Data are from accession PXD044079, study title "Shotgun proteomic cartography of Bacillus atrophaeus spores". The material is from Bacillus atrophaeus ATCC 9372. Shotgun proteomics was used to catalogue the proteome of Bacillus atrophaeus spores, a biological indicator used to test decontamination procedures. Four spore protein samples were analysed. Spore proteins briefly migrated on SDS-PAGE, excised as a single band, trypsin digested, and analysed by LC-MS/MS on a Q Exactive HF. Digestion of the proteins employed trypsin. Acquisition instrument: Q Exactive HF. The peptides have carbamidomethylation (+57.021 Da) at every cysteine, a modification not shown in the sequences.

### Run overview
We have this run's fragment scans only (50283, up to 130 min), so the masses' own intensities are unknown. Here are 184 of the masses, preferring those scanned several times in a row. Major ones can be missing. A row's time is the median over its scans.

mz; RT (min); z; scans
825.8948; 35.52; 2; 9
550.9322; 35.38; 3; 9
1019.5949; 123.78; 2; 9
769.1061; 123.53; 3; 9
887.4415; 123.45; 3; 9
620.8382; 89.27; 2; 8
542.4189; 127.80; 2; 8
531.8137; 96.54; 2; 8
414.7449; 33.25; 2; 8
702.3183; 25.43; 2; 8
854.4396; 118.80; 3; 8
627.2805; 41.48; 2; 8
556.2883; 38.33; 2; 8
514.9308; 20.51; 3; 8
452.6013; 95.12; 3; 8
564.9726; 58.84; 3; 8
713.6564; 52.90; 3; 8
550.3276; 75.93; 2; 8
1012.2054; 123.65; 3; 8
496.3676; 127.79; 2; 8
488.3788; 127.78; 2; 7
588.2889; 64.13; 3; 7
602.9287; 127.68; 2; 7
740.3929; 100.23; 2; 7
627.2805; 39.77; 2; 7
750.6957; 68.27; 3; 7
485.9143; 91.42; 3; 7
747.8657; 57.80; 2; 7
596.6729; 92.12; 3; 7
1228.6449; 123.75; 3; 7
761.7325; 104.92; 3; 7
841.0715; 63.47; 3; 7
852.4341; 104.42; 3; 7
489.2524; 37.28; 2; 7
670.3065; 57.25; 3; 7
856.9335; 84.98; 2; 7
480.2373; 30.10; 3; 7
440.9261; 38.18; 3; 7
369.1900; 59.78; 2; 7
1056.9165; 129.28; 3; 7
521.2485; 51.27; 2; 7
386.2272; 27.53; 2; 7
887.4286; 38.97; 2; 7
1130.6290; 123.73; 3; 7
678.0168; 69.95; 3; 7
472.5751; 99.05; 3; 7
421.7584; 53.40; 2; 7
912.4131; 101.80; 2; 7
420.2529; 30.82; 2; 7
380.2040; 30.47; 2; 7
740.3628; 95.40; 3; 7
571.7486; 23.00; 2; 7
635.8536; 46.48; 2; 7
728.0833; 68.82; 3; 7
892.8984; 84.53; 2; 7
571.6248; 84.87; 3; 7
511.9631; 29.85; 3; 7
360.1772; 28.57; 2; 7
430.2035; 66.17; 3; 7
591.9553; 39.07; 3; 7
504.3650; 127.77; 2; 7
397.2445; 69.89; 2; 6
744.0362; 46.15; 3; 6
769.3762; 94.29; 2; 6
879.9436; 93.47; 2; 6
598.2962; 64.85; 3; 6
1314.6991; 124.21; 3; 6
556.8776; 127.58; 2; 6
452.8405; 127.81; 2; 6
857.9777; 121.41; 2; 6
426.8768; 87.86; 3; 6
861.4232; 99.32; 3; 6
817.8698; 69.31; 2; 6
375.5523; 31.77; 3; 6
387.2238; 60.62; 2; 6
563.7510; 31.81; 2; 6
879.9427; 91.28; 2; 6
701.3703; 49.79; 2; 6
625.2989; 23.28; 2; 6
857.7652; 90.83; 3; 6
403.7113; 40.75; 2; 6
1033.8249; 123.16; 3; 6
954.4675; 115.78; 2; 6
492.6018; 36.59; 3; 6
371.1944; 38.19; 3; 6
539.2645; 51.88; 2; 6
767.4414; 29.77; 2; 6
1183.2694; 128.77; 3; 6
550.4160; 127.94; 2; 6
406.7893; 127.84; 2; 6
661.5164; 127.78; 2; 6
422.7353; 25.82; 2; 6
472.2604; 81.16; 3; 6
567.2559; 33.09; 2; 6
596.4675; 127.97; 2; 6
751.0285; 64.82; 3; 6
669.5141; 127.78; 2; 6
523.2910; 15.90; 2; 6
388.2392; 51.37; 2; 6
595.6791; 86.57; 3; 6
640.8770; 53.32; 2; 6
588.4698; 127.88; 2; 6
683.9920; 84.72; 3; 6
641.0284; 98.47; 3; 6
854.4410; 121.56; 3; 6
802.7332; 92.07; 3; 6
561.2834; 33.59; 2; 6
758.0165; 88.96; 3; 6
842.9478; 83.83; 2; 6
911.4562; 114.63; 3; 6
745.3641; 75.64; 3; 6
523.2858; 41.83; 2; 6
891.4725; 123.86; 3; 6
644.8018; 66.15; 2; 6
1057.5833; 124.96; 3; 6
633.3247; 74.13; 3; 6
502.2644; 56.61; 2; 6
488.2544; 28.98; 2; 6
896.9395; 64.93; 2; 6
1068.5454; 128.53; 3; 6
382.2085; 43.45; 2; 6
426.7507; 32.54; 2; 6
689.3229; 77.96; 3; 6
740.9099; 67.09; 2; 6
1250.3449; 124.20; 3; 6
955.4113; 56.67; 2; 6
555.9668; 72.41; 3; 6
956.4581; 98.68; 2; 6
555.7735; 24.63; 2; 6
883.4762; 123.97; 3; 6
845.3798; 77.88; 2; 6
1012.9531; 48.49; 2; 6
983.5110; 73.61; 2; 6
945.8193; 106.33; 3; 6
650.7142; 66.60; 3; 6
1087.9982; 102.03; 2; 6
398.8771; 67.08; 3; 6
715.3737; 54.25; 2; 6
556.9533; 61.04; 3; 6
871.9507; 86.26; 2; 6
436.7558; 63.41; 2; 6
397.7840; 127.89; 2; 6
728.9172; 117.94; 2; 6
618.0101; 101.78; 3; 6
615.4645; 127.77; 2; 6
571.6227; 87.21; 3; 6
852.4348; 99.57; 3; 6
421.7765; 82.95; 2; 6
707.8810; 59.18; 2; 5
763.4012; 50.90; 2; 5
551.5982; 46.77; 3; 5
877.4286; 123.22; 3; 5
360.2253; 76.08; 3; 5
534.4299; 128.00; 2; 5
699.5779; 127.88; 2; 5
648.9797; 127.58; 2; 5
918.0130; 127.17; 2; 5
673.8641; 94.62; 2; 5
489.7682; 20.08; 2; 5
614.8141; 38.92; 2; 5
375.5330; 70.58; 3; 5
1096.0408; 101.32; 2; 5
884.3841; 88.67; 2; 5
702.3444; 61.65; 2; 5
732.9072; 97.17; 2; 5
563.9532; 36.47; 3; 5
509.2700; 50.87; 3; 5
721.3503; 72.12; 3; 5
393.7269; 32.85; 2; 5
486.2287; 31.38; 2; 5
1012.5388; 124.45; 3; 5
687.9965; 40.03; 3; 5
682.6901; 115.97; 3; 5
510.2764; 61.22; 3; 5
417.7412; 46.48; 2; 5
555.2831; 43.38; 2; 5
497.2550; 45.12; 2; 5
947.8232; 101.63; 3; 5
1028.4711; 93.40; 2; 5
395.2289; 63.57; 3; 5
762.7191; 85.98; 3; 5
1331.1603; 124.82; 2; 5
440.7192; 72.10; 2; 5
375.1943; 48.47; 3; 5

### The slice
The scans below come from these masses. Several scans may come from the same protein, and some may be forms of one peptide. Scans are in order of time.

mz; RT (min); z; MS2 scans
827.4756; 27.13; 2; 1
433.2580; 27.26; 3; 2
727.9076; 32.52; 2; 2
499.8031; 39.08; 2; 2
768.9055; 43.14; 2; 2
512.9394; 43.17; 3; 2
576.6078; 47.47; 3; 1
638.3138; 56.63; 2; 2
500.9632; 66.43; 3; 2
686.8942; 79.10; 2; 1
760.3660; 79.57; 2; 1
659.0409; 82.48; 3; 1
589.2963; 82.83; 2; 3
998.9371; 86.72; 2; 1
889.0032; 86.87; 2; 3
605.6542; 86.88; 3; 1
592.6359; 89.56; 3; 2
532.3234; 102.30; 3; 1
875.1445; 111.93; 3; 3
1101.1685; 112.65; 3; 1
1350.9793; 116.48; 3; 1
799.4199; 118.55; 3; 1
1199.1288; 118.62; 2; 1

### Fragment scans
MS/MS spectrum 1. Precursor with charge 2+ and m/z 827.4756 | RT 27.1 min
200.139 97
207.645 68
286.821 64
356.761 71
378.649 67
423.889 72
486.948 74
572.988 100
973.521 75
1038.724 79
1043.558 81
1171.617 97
Peaks accounted for:
ion	m/z
y9	1043.558
y11 +GA	1171.617
b2 +AK	200.139
Sequences that fit:
1. AKVIAGAANNQLKEAR, probability 60%
2. another sequence or form, probability 40%

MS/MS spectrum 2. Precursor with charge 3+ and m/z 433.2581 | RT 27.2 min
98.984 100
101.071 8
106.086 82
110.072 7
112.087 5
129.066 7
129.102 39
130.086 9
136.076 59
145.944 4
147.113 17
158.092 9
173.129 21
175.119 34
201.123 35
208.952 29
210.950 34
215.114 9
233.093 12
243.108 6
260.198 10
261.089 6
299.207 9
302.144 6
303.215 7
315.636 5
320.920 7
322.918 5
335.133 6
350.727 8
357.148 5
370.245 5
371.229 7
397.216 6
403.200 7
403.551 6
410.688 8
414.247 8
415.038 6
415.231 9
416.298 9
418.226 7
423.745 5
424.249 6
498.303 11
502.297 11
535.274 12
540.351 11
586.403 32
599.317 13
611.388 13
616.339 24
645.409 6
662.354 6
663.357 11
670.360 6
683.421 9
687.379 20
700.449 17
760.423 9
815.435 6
Peaks accounted for:
ion	m/z
y1 +K	147.113
y2 +L	260.198
y4 +NQ	502.297
y5 +N	616.339
y6 +A	687.379
y8 +GA	815.435
b3 +AKV	299.207
b6 +IAG	540.351
b7 +A	611.388
y1-H2O	129.102
y1-NH3	130.086
y3-H2O	370.245
y3-NH3	371.229
y5-NH3	599.317
y6-NH3	670.360
immonium Q	101.071
Sequences that fit:
1. AKVIAGAANNQLK, probability 99%

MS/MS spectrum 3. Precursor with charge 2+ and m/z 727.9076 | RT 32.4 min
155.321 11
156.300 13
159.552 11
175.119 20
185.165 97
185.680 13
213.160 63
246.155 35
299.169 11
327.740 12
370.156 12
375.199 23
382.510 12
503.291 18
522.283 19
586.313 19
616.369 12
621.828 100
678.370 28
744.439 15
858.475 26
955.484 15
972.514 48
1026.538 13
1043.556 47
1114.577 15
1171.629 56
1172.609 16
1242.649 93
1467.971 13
Peaks accounted for:
ion	m/z
y1 +R	175.119
y2 +A	246.155
y3 +E	375.199
y4 +K	503.291
y5 +L	616.369
y6 +Q	744.439
y7 +N	858.475
y8 +N	972.514
y9 +A	1043.556
y9++	522.283
y10 +A	1114.577
y11 +G	1171.629
y11++	586.313
y12 +A	1242.649
y12++	621.828
y13++ +I	678.370
b2 +VI	213.160
y8-NH3	955.484
y9-NH3	1026.538
a2	185.165
Sequences that fit:
1. VIAGAANNQLKEAR, probability 99%

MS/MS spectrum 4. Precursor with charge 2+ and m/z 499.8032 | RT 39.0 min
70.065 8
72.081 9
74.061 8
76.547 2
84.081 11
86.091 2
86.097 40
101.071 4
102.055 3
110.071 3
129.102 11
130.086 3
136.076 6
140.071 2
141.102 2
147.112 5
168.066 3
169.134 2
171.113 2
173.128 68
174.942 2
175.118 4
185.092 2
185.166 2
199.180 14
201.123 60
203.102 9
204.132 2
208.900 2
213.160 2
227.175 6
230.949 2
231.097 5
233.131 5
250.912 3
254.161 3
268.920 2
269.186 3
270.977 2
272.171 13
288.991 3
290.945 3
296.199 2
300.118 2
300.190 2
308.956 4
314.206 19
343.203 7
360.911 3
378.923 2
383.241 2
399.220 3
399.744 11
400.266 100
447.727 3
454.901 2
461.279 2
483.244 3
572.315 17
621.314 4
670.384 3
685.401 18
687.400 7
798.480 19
Peaks accounted for:
ion	m/z
y1 +K	147.112
y3 +PR	400.266
y5 +GD	572.315
y6 +I	685.401
y6++	343.203
y7 +I	798.480
y7++	399.744
b2 +TV	201.123
b3 +I	314.206
y1-H2O	129.102
y1-NH3	130.086
y3-NH3	383.241
b3-H2O	296.199
a1	74.061
a2	173.128
int IG	171.113
int VI-CO	185.166
int II-CO	199.180
int VI	213.160
int II	227.175
int PR	254.161
int IIGD	399.220
immonium P	70.065
immonium V	72.081
immonium K-NH3	84.081
immonium L/I	86.097
Sequences that fit:
1. TVIIGDPRK, probability 99%

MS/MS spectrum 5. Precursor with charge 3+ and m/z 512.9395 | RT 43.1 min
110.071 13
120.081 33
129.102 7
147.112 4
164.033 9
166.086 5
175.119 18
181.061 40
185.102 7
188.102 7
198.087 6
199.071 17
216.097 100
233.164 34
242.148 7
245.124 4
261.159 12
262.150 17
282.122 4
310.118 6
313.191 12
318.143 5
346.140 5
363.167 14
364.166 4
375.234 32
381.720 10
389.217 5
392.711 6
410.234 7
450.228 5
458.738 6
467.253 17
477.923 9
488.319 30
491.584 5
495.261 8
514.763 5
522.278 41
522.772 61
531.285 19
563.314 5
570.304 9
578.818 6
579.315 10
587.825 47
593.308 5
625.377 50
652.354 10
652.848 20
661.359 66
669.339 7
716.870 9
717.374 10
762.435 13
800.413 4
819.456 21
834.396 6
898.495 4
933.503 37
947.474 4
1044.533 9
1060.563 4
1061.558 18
Peaks accounted for:
ion	m/z
y1 +R	175.119
y2 +S	262.150
y3 +L	375.234
y4 +I	488.319
y5 +H	625.377
y5++	313.191
y6 +H	762.435
y6++	381.720
y7 +G	819.456
y7++	410.234
y8 +N	933.503
y8++	467.253
y9 +Q	1061.558
y9++	531.285
y10++ +L	587.825
y11++ +F	661.359
b2 +SQ	216.097
b3 +F	363.167
y2-NH3	245.124
y8-NH3++	458.738
y9-NH3	1044.533
y9-H2O++	522.278
y9-NH3++	522.772
y10-H2O++	578.818
y10-NH3++	579.315
y11-H2O++	652.354
y11-NH3++	652.848
y12-NH3++	716.870
b2-H2O	198.087
b2-NH3	199.071
b3-NH3	346.140
a2	188.102
int FL-CO	233.164
int LQ	242.148
int FL	261.159
int QFL	389.217
immonium H	110.071
immonium F	120.081
y12-NH3++ isotope	717.374
Sequences that fit:
1. SQFLQNGHHILSR, probability 99%

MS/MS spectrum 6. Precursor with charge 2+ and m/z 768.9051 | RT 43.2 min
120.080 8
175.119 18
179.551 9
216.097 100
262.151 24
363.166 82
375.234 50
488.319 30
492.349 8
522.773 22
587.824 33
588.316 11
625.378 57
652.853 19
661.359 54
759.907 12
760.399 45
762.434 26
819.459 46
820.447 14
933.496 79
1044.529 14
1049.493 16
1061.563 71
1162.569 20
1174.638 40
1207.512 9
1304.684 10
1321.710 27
Same neutral mass as scan 5, at another charge and at about the same time. The peaks in common include scan 5's y4, y5, y6, y7, y8, y9, y10++ and y11++.
Peaks accounted for:
ion	m/z
y1 +R	175.119
y2 +S	262.151
y3 +L	375.234
y4 +I	488.319
y5 +H	625.378
y6 +H	762.434
y7 +G	819.459
y8 +N	933.496
y9 +Q	1061.563
y10 +L	1174.638
y10++	587.824
y11 +F	1321.710
y11++	661.359
b2 +SQ	216.097
b3 +F	363.166
b9	1049.493
b10 +I	1162.569
y9-NH3	1044.529
y9-NH3++	522.773
y11-NH3	1304.684
immonium F	120.080
Sequences that fit:
1. SQFLQNGHHILSR, probability 99%

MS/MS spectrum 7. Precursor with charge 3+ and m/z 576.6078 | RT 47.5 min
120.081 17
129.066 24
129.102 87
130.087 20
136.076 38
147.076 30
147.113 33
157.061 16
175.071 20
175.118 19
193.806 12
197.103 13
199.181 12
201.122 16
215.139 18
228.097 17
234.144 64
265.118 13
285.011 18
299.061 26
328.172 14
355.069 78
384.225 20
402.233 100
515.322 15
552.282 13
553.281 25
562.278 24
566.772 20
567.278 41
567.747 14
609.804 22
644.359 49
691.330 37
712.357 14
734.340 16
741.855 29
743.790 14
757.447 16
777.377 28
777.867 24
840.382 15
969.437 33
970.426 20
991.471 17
Peaks accounted for:
ion	m/z
y1 +K	147.113
y2 +S	234.144
y10++	609.804
y11++ +Y	691.330
y12++ +T	741.855
y13++ +A	777.377
b2 +SS	175.071
y1-H2O	129.102
y1-NH3	130.087
b2-H2O	157.061
b3-H2O	228.097
a2	147.076
immonium Y	136.076
Sequences that fit:
1. SSATYEVLDREQDSK, probability 90%
Another precursor seems to contribute: GRNPQTGEEIEIPASK, 3+, precursor 575.96. Ions: b3 328.172, y4 402.233, b5 553.281, y6 644.359, y7 757.447, b9 969.437

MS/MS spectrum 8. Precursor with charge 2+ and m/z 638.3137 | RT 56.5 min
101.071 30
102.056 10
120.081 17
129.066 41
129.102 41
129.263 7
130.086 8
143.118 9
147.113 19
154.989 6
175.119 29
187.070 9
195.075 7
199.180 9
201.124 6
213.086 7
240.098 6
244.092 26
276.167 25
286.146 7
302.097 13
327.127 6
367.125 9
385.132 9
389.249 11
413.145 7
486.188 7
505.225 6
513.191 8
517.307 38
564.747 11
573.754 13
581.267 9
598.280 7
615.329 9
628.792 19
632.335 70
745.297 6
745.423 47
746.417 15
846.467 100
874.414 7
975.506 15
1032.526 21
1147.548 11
Peaks accounted for:
ion	m/z
y1 +R	175.119
y2 +T	276.167
y3 +I	389.249
y4 +Q	517.307
y5 +D	632.335
y6 +I	745.423
y7 +T	846.467
y8 +E	975.506
y9 +G	1032.526
y10 +D	1147.548
b2 +GA	129.066
b3 +D	244.092
b6-H2O	513.191
a2	101.071
int AD	187.070
int DGE	302.097
immonium E	102.056
Sequences that fit:
1. GADGETIDQITR, probability 99%

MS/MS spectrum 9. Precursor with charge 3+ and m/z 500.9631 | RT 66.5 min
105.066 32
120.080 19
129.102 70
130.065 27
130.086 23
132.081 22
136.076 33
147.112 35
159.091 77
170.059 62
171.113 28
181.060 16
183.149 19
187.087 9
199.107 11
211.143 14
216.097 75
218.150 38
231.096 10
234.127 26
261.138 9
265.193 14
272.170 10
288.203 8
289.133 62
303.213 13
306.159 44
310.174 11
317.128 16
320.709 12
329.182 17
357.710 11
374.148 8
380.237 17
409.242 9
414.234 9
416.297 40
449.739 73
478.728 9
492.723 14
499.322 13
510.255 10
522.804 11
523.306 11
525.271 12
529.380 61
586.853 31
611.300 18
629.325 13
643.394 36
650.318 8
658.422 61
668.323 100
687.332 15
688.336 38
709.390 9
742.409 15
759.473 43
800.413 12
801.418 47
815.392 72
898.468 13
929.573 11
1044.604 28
Peaks accounted for:
ion	m/z
y1 +K	147.112
y2 +R	303.213
y3 +L	416.297
y4 +I	529.380
y4++	265.193
y5 +E	658.422
y6 +T	759.473
y6++	380.237
y8 +GL	929.573
y9 +D	1044.604
y9++	522.804
y10++ +K	586.853
y11++ +I	643.394
b2 +SQ	216.097
b3 +I	329.182
b6 +KDG	629.325
b7 +L	742.409
y1-H2O	129.102
y1-NH3	130.086
y5-H2O++	320.709
b6-H2O++	306.159
int IKDG	414.234
y9++ isotope	523.306
Sequences that fit:
1. SQIKDGLTEILRK, probability 99%

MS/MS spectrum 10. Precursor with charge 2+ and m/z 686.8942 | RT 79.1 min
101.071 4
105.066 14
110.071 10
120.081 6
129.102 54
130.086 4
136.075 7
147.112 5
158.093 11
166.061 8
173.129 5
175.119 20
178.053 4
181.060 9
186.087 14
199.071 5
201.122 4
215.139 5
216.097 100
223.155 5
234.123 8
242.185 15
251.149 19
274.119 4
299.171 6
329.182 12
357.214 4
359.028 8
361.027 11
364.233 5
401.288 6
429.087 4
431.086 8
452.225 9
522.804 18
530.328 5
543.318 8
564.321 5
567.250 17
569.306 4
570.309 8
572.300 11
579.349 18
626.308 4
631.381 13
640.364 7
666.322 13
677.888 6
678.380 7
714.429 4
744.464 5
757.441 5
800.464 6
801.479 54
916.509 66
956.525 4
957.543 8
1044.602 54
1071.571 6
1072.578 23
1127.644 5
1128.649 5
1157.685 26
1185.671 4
Against scan 9, the neutral mass is about 128.09 Da lighter. The peaks in common include that scan's b2 and b3. Moved by the same mass: scan 9's y2 to 175.119 (y1 here), y4 to 401.288 (y3 here), y5 to 530.328 (y4 here), y6 to 631.381 (y5 here), y8 to 801.479 (y7 here).
Peaks accounted for:
ion	m/z
y1 +R	175.119
y3 +IL	401.288
y4 +E	530.328
y5 +T	631.381
y6 +L	744.464
y7 +G	801.479
y8 +D	916.509
y9 +K	1044.602
y9++	522.804
y10 +I	1157.685
y10++	579.349
b2 +SQ	216.097
b3 +I	329.182
b5 +KD	572.300
y1-NH3	158.093
b2-NH3	199.071
precursor-H2O++	677.888
precursor-NH3++	678.380
int LT	215.139
int IK	242.185
int IKD	357.214
immonium Q	101.071
Sequences that fit:
1. SQIKDGLTEILR, probability 99%

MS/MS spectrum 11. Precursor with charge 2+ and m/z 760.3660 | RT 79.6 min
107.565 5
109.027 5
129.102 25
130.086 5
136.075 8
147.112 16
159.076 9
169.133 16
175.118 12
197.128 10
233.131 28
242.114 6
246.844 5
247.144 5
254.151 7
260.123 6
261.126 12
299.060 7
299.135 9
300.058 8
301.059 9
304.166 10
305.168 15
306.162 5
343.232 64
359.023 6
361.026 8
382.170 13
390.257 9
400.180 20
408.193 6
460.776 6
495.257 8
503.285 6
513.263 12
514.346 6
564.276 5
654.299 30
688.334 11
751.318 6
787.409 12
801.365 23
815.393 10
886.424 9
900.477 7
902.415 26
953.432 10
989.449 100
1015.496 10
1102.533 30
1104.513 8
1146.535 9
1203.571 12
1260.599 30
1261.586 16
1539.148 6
Peaks accounted for:
ion	m/z
y1 +R	175.118
y2 +M	306.162
y5 +GYQ	654.299
y6 +F	801.365
y7 +T	902.415
y8 +S	989.449
y9 +I	1102.533
y10 +T	1203.571
y11 +G	1260.599
b2 +TG	159.076
b3 +T	260.123
b3-H2O	242.114
b4-H2O	299.135
b5-H2O	400.180
b6-H2O	513.263
immonium Y	136.075
Sequences that fit:
1. TGTGTISTFGYQMR, probability 99%

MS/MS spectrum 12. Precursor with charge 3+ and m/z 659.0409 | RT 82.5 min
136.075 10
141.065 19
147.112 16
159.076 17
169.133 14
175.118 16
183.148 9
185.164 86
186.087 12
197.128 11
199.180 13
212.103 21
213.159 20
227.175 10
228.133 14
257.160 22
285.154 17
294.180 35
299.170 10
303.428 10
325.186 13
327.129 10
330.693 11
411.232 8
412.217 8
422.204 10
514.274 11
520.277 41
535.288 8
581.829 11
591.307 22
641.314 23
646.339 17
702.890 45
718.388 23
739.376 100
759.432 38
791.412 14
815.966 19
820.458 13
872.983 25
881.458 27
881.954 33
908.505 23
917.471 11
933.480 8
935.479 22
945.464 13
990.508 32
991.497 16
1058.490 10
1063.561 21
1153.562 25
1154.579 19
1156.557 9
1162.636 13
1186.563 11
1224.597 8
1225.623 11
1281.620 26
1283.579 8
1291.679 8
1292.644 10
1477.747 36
Peaks accounted for: none made
Sequences that fit: unidentified

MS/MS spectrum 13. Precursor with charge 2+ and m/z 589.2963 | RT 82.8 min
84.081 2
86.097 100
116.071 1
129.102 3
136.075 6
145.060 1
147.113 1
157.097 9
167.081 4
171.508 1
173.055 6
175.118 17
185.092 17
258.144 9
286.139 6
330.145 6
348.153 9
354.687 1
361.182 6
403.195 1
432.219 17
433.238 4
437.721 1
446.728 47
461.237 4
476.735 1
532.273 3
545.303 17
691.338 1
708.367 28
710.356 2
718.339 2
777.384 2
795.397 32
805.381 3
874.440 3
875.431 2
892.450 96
Peaks accounted for:
ion	m/z
y1 +R	175.118
y3 +AD	361.182
y4 +A	432.219
y5 +L	545.303
y6 +Y	708.367
y6++	354.687
y7 +S	795.397
y8 +P	892.450
y8++	446.728
b2 +DG	173.055
b3 +I	286.139
y6-NH3	691.338
y7-H2O	777.384
y8-H2O	874.440
y8-NH3	875.431
y8-H2O++	437.721
a2	145.060
a3	258.144
int PS-CO	157.097
int PS-H2O	167.081
int PS	185.092
int PSY-H2O	330.145
int PSY	348.153
int IPSY	461.237
int PSYLA	532.273
immonium L/I	86.097
immonium Y	136.075
Sequences that fit:
1. DGIPSYLAADR, probability 99%

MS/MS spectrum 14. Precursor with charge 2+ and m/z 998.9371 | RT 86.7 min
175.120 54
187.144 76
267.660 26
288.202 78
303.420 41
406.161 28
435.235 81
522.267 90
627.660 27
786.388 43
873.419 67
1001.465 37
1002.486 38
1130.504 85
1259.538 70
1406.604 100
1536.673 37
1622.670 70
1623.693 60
Peaks accounted for:
ion	m/z
y1 +R	175.120
y3 +PY	435.235
y4 +S	522.267
y6 +TY	786.388
y7 +S	873.419
y8 +Q	1001.465
y9 +E	1130.504
y10 +E	1259.538
y11 +F	1406.604
y13 +SE	1622.670
a2	187.144
int EFE	406.161
Sequences that fit:
1. TLCSEFEEQSTYSPYR, probability 99%

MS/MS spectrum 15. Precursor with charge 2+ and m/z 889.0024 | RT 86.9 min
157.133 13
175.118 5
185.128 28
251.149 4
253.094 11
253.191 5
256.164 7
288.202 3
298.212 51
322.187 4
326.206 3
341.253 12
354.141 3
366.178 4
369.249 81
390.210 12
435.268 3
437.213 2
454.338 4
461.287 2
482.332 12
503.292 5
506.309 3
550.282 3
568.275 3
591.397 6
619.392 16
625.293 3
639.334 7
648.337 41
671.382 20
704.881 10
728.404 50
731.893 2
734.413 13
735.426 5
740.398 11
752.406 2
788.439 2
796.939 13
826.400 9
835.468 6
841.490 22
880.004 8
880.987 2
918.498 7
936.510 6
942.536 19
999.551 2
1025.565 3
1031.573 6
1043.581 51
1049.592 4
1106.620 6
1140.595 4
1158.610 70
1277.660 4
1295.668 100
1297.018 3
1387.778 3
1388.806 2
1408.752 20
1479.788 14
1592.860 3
Peaks accounted for:
ion	m/z
y1 +R	175.118
y4 +GGT	390.210
y5 +L	503.292
y7 +PA	671.382
y8 +G	728.404
y9 +L	841.490
y10 +T	942.536
y11 +T	1043.581
y12 +D	1158.610
y13 +H	1295.668
y13++	648.337
y14 +I	1408.752
y14++	704.881
y15 +A	1479.788
y15++	740.398
y16 +I	1592.860
y16++	796.939
b2 +AI	185.128
b3 +I	298.212
b4 +A	369.249
b5 +I	482.332
b6 +H	619.392
b7 +D	734.413
b8 +T	835.468
b9 +T	936.510
b10 +L	1049.592
b11 +G	1106.620
y11-H2O	1025.565
y12-H2O	1140.595
y13-H2O	1277.660
y13-H2O++	639.334
b9-H2O	918.498
a2	157.133
a4	341.253
a5	454.338
a6	591.397
int IH	251.149
int HD	253.094
int AIH	322.187
int HDT	354.141
int IHD	366.178
int IAIH	435.268
int AIHD	437.213
Sequences that fit:
1. AIIAIHDTTLGPALGGTR, probability 99%

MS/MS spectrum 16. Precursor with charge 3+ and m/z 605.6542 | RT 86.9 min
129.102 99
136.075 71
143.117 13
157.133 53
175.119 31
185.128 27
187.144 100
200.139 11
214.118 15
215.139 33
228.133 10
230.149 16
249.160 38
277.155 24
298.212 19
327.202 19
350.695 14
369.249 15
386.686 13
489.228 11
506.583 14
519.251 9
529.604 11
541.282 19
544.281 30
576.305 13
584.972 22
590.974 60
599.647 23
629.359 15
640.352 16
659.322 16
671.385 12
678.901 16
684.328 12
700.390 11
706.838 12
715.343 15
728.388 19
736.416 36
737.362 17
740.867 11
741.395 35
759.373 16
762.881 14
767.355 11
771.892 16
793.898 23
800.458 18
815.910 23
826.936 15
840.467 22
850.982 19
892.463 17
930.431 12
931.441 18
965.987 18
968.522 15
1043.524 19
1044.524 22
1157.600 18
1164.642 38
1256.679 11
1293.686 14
Peaks accounted for:
ion	m/z
y1 +R	175.119
y7	671.385
y15++	759.373
y15+++	506.583
y16++ +I	815.910
b2 +AI	185.128
b3 +I	298.212
b4 +A	369.249
b7++ +IHD[+37.9469]	386.686
b10++ +TTL	544.281
y14-NH3++	715.343
a2	157.133
precursor-H2O+++	599.647
Sequences that fit:
1. AIIAIHDTTLGPALGGTR with a calcium ion in place of two protons (+37.947 Da) (unlocalised), probability 40%
2. another sequence or form, probability 60%

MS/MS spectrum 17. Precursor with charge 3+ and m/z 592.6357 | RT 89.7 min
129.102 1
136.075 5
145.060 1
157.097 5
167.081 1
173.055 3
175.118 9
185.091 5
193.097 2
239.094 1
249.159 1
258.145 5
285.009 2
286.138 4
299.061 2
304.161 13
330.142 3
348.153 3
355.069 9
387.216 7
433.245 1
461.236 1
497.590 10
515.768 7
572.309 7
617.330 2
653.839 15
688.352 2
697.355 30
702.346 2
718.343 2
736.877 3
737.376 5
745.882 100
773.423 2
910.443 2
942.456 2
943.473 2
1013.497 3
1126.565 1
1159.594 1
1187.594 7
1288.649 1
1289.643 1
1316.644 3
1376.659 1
Against scan 13, the neutral mass is about 598.31 Da heavier. Recurring here: that scan's b2, b3 and y1. Shifted by that mass, divided by the ion's charge: that scan's y6++ to 653.839 (y11++ here), y8++ to 745.882 (y13++ here).
Peaks accounted for:
ion	m/z
y1 +R	175.118
y2 +E	304.161
y5 +LAE	617.330
y6 +R	773.423
y6++	387.216
y9++ +AAD	515.768
y10++ +L	572.309
y11++ +Y	653.839
y12++ +S	697.355
y13++ +P	745.882
y13+++	497.590
b2 +DG	173.055
b3 +I	286.138
b14++	736.877
y8-NH3	942.456
y9-NH3	1013.497
y11-H2O	1288.649
y11-NH3	1289.643
y12-H2O++	688.352
y13-NH3++	737.376
a2	145.060
a3	258.145
int PS-CO	157.097
int PS-H2O	167.081
int PS	185.091
int PSY-H2O	330.142
int PSY	348.153
int IPSY	461.236
immonium Y	136.075
Sequences that fit:
1. DGIPSYLAADRLAEER, probability 99%

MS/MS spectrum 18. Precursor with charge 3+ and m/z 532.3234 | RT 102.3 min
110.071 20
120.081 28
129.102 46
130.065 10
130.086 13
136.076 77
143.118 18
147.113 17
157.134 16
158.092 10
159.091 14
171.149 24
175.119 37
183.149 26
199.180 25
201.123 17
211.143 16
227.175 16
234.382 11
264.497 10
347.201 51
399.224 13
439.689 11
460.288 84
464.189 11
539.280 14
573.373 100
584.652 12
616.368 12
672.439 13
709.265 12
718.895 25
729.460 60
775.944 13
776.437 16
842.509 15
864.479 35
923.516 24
Peaks accounted for:
ion	m/z
y1 +R	175.119
y3 +TA	347.201
y4 +I	460.288
y5 +L	573.373
y6 +V	672.439
y7 +G	729.460
b9	923.516
y1-NH3	158.092
b12-NH3++	616.368
int LP-CO	183.149
int LI-CO	199.180
int LP	211.143
int LI	227.175
int PDGLGV	539.280
Sequences that fit:
1. LKELPDGLGVLITAR, probability 90%

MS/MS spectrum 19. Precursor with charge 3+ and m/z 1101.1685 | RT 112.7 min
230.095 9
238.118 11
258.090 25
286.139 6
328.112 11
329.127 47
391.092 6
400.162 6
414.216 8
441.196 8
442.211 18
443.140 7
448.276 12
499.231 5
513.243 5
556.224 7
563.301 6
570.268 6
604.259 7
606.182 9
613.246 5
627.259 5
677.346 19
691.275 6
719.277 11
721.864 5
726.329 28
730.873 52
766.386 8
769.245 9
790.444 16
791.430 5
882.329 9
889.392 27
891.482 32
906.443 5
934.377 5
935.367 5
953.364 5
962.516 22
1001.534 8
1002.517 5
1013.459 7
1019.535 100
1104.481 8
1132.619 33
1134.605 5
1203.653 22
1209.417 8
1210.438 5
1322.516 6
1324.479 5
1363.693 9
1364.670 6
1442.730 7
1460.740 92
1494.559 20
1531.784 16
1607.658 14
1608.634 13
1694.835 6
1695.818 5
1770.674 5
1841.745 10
Peaks accounted for:
ion	m/z
y4	448.276
y5 +D	563.301
y6 +N	677.346
y8 +TI	891.482
y9 +A	962.516
y10 +G	1019.535
y11 +L	1132.619
y12 +A	1203.653
y13 +C	1363.693
y14 +P	1460.740
y14++	730.873
y15 +A	1531.784
y15++	766.386
y16 +Y	1694.835
b3 +AVD	286.139
b6 +PDD	613.246
b7 +I	726.329
b8 +Y	889.392
b10 +SQ	1104.481
b13 +DCD	1494.559
b14 +I	1607.658
b16 +YA	1841.745
y10-H2O	1001.534
y10-NH3	1002.517
y14-H2O	1442.730
y14-H2O++	721.864
int PC-CO	230.095
int PC	258.090
int DPD	328.112
int APC	329.127
int DCD	391.092
int APCA	400.162
int PDDI	441.196
int PCAL	442.211
int DPDD	443.140
int PCALG	499.231
int PCALGA	570.268
int PDDIY	604.259
Sequences that fit:
1. AVDPDDIYSQDCDIYAPCALGATINDSTIK, probability 99%

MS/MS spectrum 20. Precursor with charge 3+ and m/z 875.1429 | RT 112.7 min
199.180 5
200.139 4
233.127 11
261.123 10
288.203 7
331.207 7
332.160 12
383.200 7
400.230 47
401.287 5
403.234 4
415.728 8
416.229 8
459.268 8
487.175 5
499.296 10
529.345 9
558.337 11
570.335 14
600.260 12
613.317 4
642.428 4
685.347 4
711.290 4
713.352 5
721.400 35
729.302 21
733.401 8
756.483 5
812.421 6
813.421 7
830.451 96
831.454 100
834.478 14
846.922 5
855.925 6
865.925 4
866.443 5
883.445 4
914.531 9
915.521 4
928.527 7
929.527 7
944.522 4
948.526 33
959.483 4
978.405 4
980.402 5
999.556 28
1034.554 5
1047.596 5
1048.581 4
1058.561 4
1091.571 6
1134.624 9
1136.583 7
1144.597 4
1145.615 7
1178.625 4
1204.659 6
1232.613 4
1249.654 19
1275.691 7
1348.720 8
Peaks accounted for:
ion	m/z
y3 +GVR	331.207
y4 +Q	459.268
y5 +V	558.337
y6 +Y	721.400
y7 +I	834.478
y8 +N	948.526
y9 +V	1047.596
y10 +S	1134.624
y11 +D	1249.654
y12 +V	1348.720
b9	1034.554
b10 +G	1091.571
b11 +L	1204.659
b12 +A	1275.691
y11-NH3	1232.613
Sequences that fit:
1. VKYTVDQTVGLAVDSVNIYVQGVR, probability 99%
Another precursor seems to contribute: AQDGDILVAGGMESMSNIPYAVPAGR, 3+, precursor 873.76. Ions: y4 400.230, b5 487.175, y5 499.296, y6 570.335, b6 600.260, y7 733.401, y8 830.451

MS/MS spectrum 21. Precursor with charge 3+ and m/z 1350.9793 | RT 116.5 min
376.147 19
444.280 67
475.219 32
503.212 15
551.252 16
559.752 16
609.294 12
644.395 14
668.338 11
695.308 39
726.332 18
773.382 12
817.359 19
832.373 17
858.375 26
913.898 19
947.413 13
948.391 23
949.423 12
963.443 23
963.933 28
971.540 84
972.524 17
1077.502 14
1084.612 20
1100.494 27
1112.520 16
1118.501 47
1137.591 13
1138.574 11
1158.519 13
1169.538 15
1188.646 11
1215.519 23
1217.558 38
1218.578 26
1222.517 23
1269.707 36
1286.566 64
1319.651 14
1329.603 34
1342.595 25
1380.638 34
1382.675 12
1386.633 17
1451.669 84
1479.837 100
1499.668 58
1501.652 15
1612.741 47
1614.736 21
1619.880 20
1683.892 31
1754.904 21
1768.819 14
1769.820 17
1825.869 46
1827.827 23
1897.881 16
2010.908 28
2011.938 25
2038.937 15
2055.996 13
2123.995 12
Peaks accounted for:
ion	m/z
y4	475.219
y6 +GY	695.308
y7 +Y	858.375
y9 +EL	1100.494
y10 +D	1215.519
y11 +A	1286.566
y13 +NV	1499.668
y14 +I	1612.741
y16 +GV	1768.819
y17 +G	1825.869
y19 +NA	2010.908
y20 +I	2123.995
b5	551.252
b7 +HE	817.359
b8 +M	948.391
b9++ +G	503.212
b10 +I	1118.501
b10++	559.752
b11 +V	1217.558
b11++	609.294
b12 +Y	1380.638
b13 +A	1451.669
b13++	726.332
b15++ +PD	832.373
b16++ +Y	913.898
b17++ +V	963.443
b18 +I	2038.937
b20++ +NA	1112.520
b22++ +GG	1169.538
int PDY	376.147
y16 isotope	1769.820
Sequences that fit:
1. HGDQIHEMGIVYAPDYVINAGGVINVADELYGYNADR at M+2, probability 98%

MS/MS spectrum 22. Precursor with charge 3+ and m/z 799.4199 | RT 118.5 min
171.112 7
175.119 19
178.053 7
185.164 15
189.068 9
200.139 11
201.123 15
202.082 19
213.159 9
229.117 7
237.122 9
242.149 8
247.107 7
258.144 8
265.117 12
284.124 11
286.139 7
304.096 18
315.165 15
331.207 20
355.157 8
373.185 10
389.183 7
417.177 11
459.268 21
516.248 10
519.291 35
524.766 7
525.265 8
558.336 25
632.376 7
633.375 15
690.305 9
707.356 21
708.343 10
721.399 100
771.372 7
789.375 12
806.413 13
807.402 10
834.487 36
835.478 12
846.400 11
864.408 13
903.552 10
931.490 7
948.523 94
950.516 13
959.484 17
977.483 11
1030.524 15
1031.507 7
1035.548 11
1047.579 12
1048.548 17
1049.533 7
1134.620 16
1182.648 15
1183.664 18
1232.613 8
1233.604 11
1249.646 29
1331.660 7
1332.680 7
Compared with scan 20, the neutral mass is about 227.17 Da lighter. The peaks in common include scan 20's y4, y5, y6, y7, y8, y9, y10 and y11. Shifted by that mass: that scan's b9 to 807.402 (b7 here), b10 to 864.408 (b8 here), b11 to 977.483 (b9 here).
Peaks accounted for:
ion	m/z
y1 +R	175.119
y3 +GV	331.207
y4 +Q	459.268
y5 +V	558.336
y6 +Y	721.399
y7 +I	834.487
y8 +N	948.523
y9 +V	1047.579
y10 +S	1134.620
y11 +D	1249.646
b2 +YT	265.117
b7	807.402
b8 +G	864.408
b9 +L	977.483
b10 +A	1048.548
y8-NH3	931.490
y11-NH3	1232.613
y18-H2O++	950.516
b2-H2O	247.107
b6-H2O	690.305
b7-H2O	789.375
b8-H2O	846.400
b9-H2O	959.484
b10-H2O	1030.524
b10-NH3	1031.507
b13-H2O	1331.660
a2	237.122
int GL	171.112
int TV	201.123
int GLA	242.149
int TVG	258.144
int AVD	286.139
Sequences that fit:
1. YTVDQTVGLAVDSVNIYVQGVR, probability 99%

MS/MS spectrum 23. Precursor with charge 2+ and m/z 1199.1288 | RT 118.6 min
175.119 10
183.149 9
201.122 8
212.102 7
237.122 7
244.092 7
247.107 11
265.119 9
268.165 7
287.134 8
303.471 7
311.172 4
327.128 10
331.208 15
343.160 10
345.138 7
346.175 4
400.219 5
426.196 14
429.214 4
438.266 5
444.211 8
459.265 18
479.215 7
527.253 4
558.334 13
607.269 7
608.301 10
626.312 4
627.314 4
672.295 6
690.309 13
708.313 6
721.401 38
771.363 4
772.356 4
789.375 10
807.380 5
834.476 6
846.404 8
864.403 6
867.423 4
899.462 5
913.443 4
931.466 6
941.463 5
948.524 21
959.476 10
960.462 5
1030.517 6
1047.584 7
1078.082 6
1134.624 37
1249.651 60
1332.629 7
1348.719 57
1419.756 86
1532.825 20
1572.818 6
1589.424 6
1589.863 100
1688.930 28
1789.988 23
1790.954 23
Peaks accounted for:
ion	m/z
y1 +R	175.119
y3 +GV	331.208
y4 +Q	459.265
y5 +V	558.334
y6 +Y	721.401
y7 +I	834.476
y8 +N	948.524
y9 +V	1047.584
y10 +S	1134.624
y11 +D	1249.651
y12 +V	1348.719
y13 +A	1419.756
y14 +L	1532.825
y15 +G	1589.863
y16 +V	1688.930
y17 +T	1789.988
b2 +YT	265.119
b4 +VD	479.215
b5 +Q	607.269
b6 +T	708.313
b7 +V	807.380
b8 +G	864.403
y15-NH3	1572.818
b2-H2O	247.107
b3-H2O	346.175
b6-H2O	690.309
b7-H2O	789.375
b8-H2O	846.404
b9-H2O	959.476
b9-NH3	960.462
b10-H2O	1030.517
b13-NH3	1332.629
a2	237.122
int TV	201.122
int DQ	244.092
int DQT-H2O	327.128
int VDQ	343.160
int DQT	345.138
int TVDQ	444.211
Sequences that fit:
1. YTVDQTVGLAVDSVNIYVQGVR at M+1, probability 99%

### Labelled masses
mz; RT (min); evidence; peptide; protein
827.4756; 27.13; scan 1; AKVIAGAANNQLKEAR (uncertain); Leucine dehydrogenase (A0ABM5LYN3), if the peptide is right
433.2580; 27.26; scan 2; AKVIAGAANNQLK; Leucine dehydrogenase (A0ABM5LYN3)
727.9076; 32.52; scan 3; VIAGAANNQLKEAR; Leucine dehydrogenase (A0ABM5LYN3)
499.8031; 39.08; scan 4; TVIIGDPRK; Leucine dehydrogenase (A0ABM5LYN3)
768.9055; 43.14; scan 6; SQFLQNGHHILSR; Leucine dehydrogenase (A0ABM5LYN3)
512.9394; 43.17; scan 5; SQFLQNGHHILSR; Leucine dehydrogenase (A0ABM5LYN3)
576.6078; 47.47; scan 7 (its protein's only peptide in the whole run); SSATYEVLDREQDSK; General stress protein (A0ABM5LXG7) (rests on one peptide)
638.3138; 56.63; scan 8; GADGETIDQITR; thyA
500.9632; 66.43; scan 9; SQIKDGLTEILRK; YloU (A0ABM5LWK9)
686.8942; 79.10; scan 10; SQIKDGLTEILR; YloU (A0ABM5LWK9)
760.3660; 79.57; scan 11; TGTGTISTFGYQMR; thyA
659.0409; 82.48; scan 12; no label; -
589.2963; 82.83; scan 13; DGIPSYLAADR; Leucine dehydrogenase (A0ABM5LYN3)
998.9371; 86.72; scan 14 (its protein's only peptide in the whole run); TLCSEFEEQSTYSPYR; UPF0223 protein BATR1942_05095 (A0ABN3ZB64) (rests on one peptide)
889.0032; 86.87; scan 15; AIIAIHDTTLGPALGGTR; Leucine dehydrogenase (A0ABM5LYN3)
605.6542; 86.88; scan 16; AIIAIHDTTLGPALGGTR plus a calcium ion in place of two protons (+37.947 Da), site not determined (only a guess); Leucine dehydrogenase (A0ABM5LYN3), if the peptide is right
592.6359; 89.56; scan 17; DGIPSYLAADRLAEER; Leucine dehydrogenase (A0ABM5LYN3)
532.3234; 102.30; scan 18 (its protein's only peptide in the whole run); LKELPDGLGVLITAR; PhzF family phenazine biosynthesis protein (A0ABM5LT84) (rests on one peptide)
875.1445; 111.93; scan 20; VKYTVDQTVGLAVDSVNIYVQGVR; YloU (A0ABM5LWK9)
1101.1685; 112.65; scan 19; AVDPDDIYSQDCDIYAPCALGATINDSTIK; Leucine dehydrogenase (A0ABM5LYN3)
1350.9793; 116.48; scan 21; HGDQIHEMGIVYAPDYVINAGGVINVADELYGYNADR at M+2; Leucine dehydrogenase (A0ABM5LYN3)
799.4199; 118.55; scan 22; YTVDQTVGLAVDSVNIYVQGVR; YloU (A0ABM5LWK9)
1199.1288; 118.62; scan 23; YTVDQTVGLAVDSVNIYVQGVR at M+1; YloU (A0ABM5LWK9)

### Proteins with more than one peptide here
- Scans 2, 3, 4, 5, 6, 13, 15, 17, 19 and 21: 9 peptides of Leucine dehydrogenase (BATR1942_10345, A0ABM5LYN3). These scans cover residues 27-44, 81-89, 220-249, 253-305, 327-342 and 351-363 of its 364 residues. Scans 1 and 16 may belong here too.
- Scans 8 and 11: 2 peptides of Thymidylate synthase (thyA, A0ABM5LY70). These scans cover residues 22-35 and 103-114 of its 264 residues.
- Scans 9, 10, 20, 22 and 23: 4 peptides of YloU (BATR1942_05710, A0ABM5LWK9). These scans cover residues 40-52 and 93-116 of its 120 residues.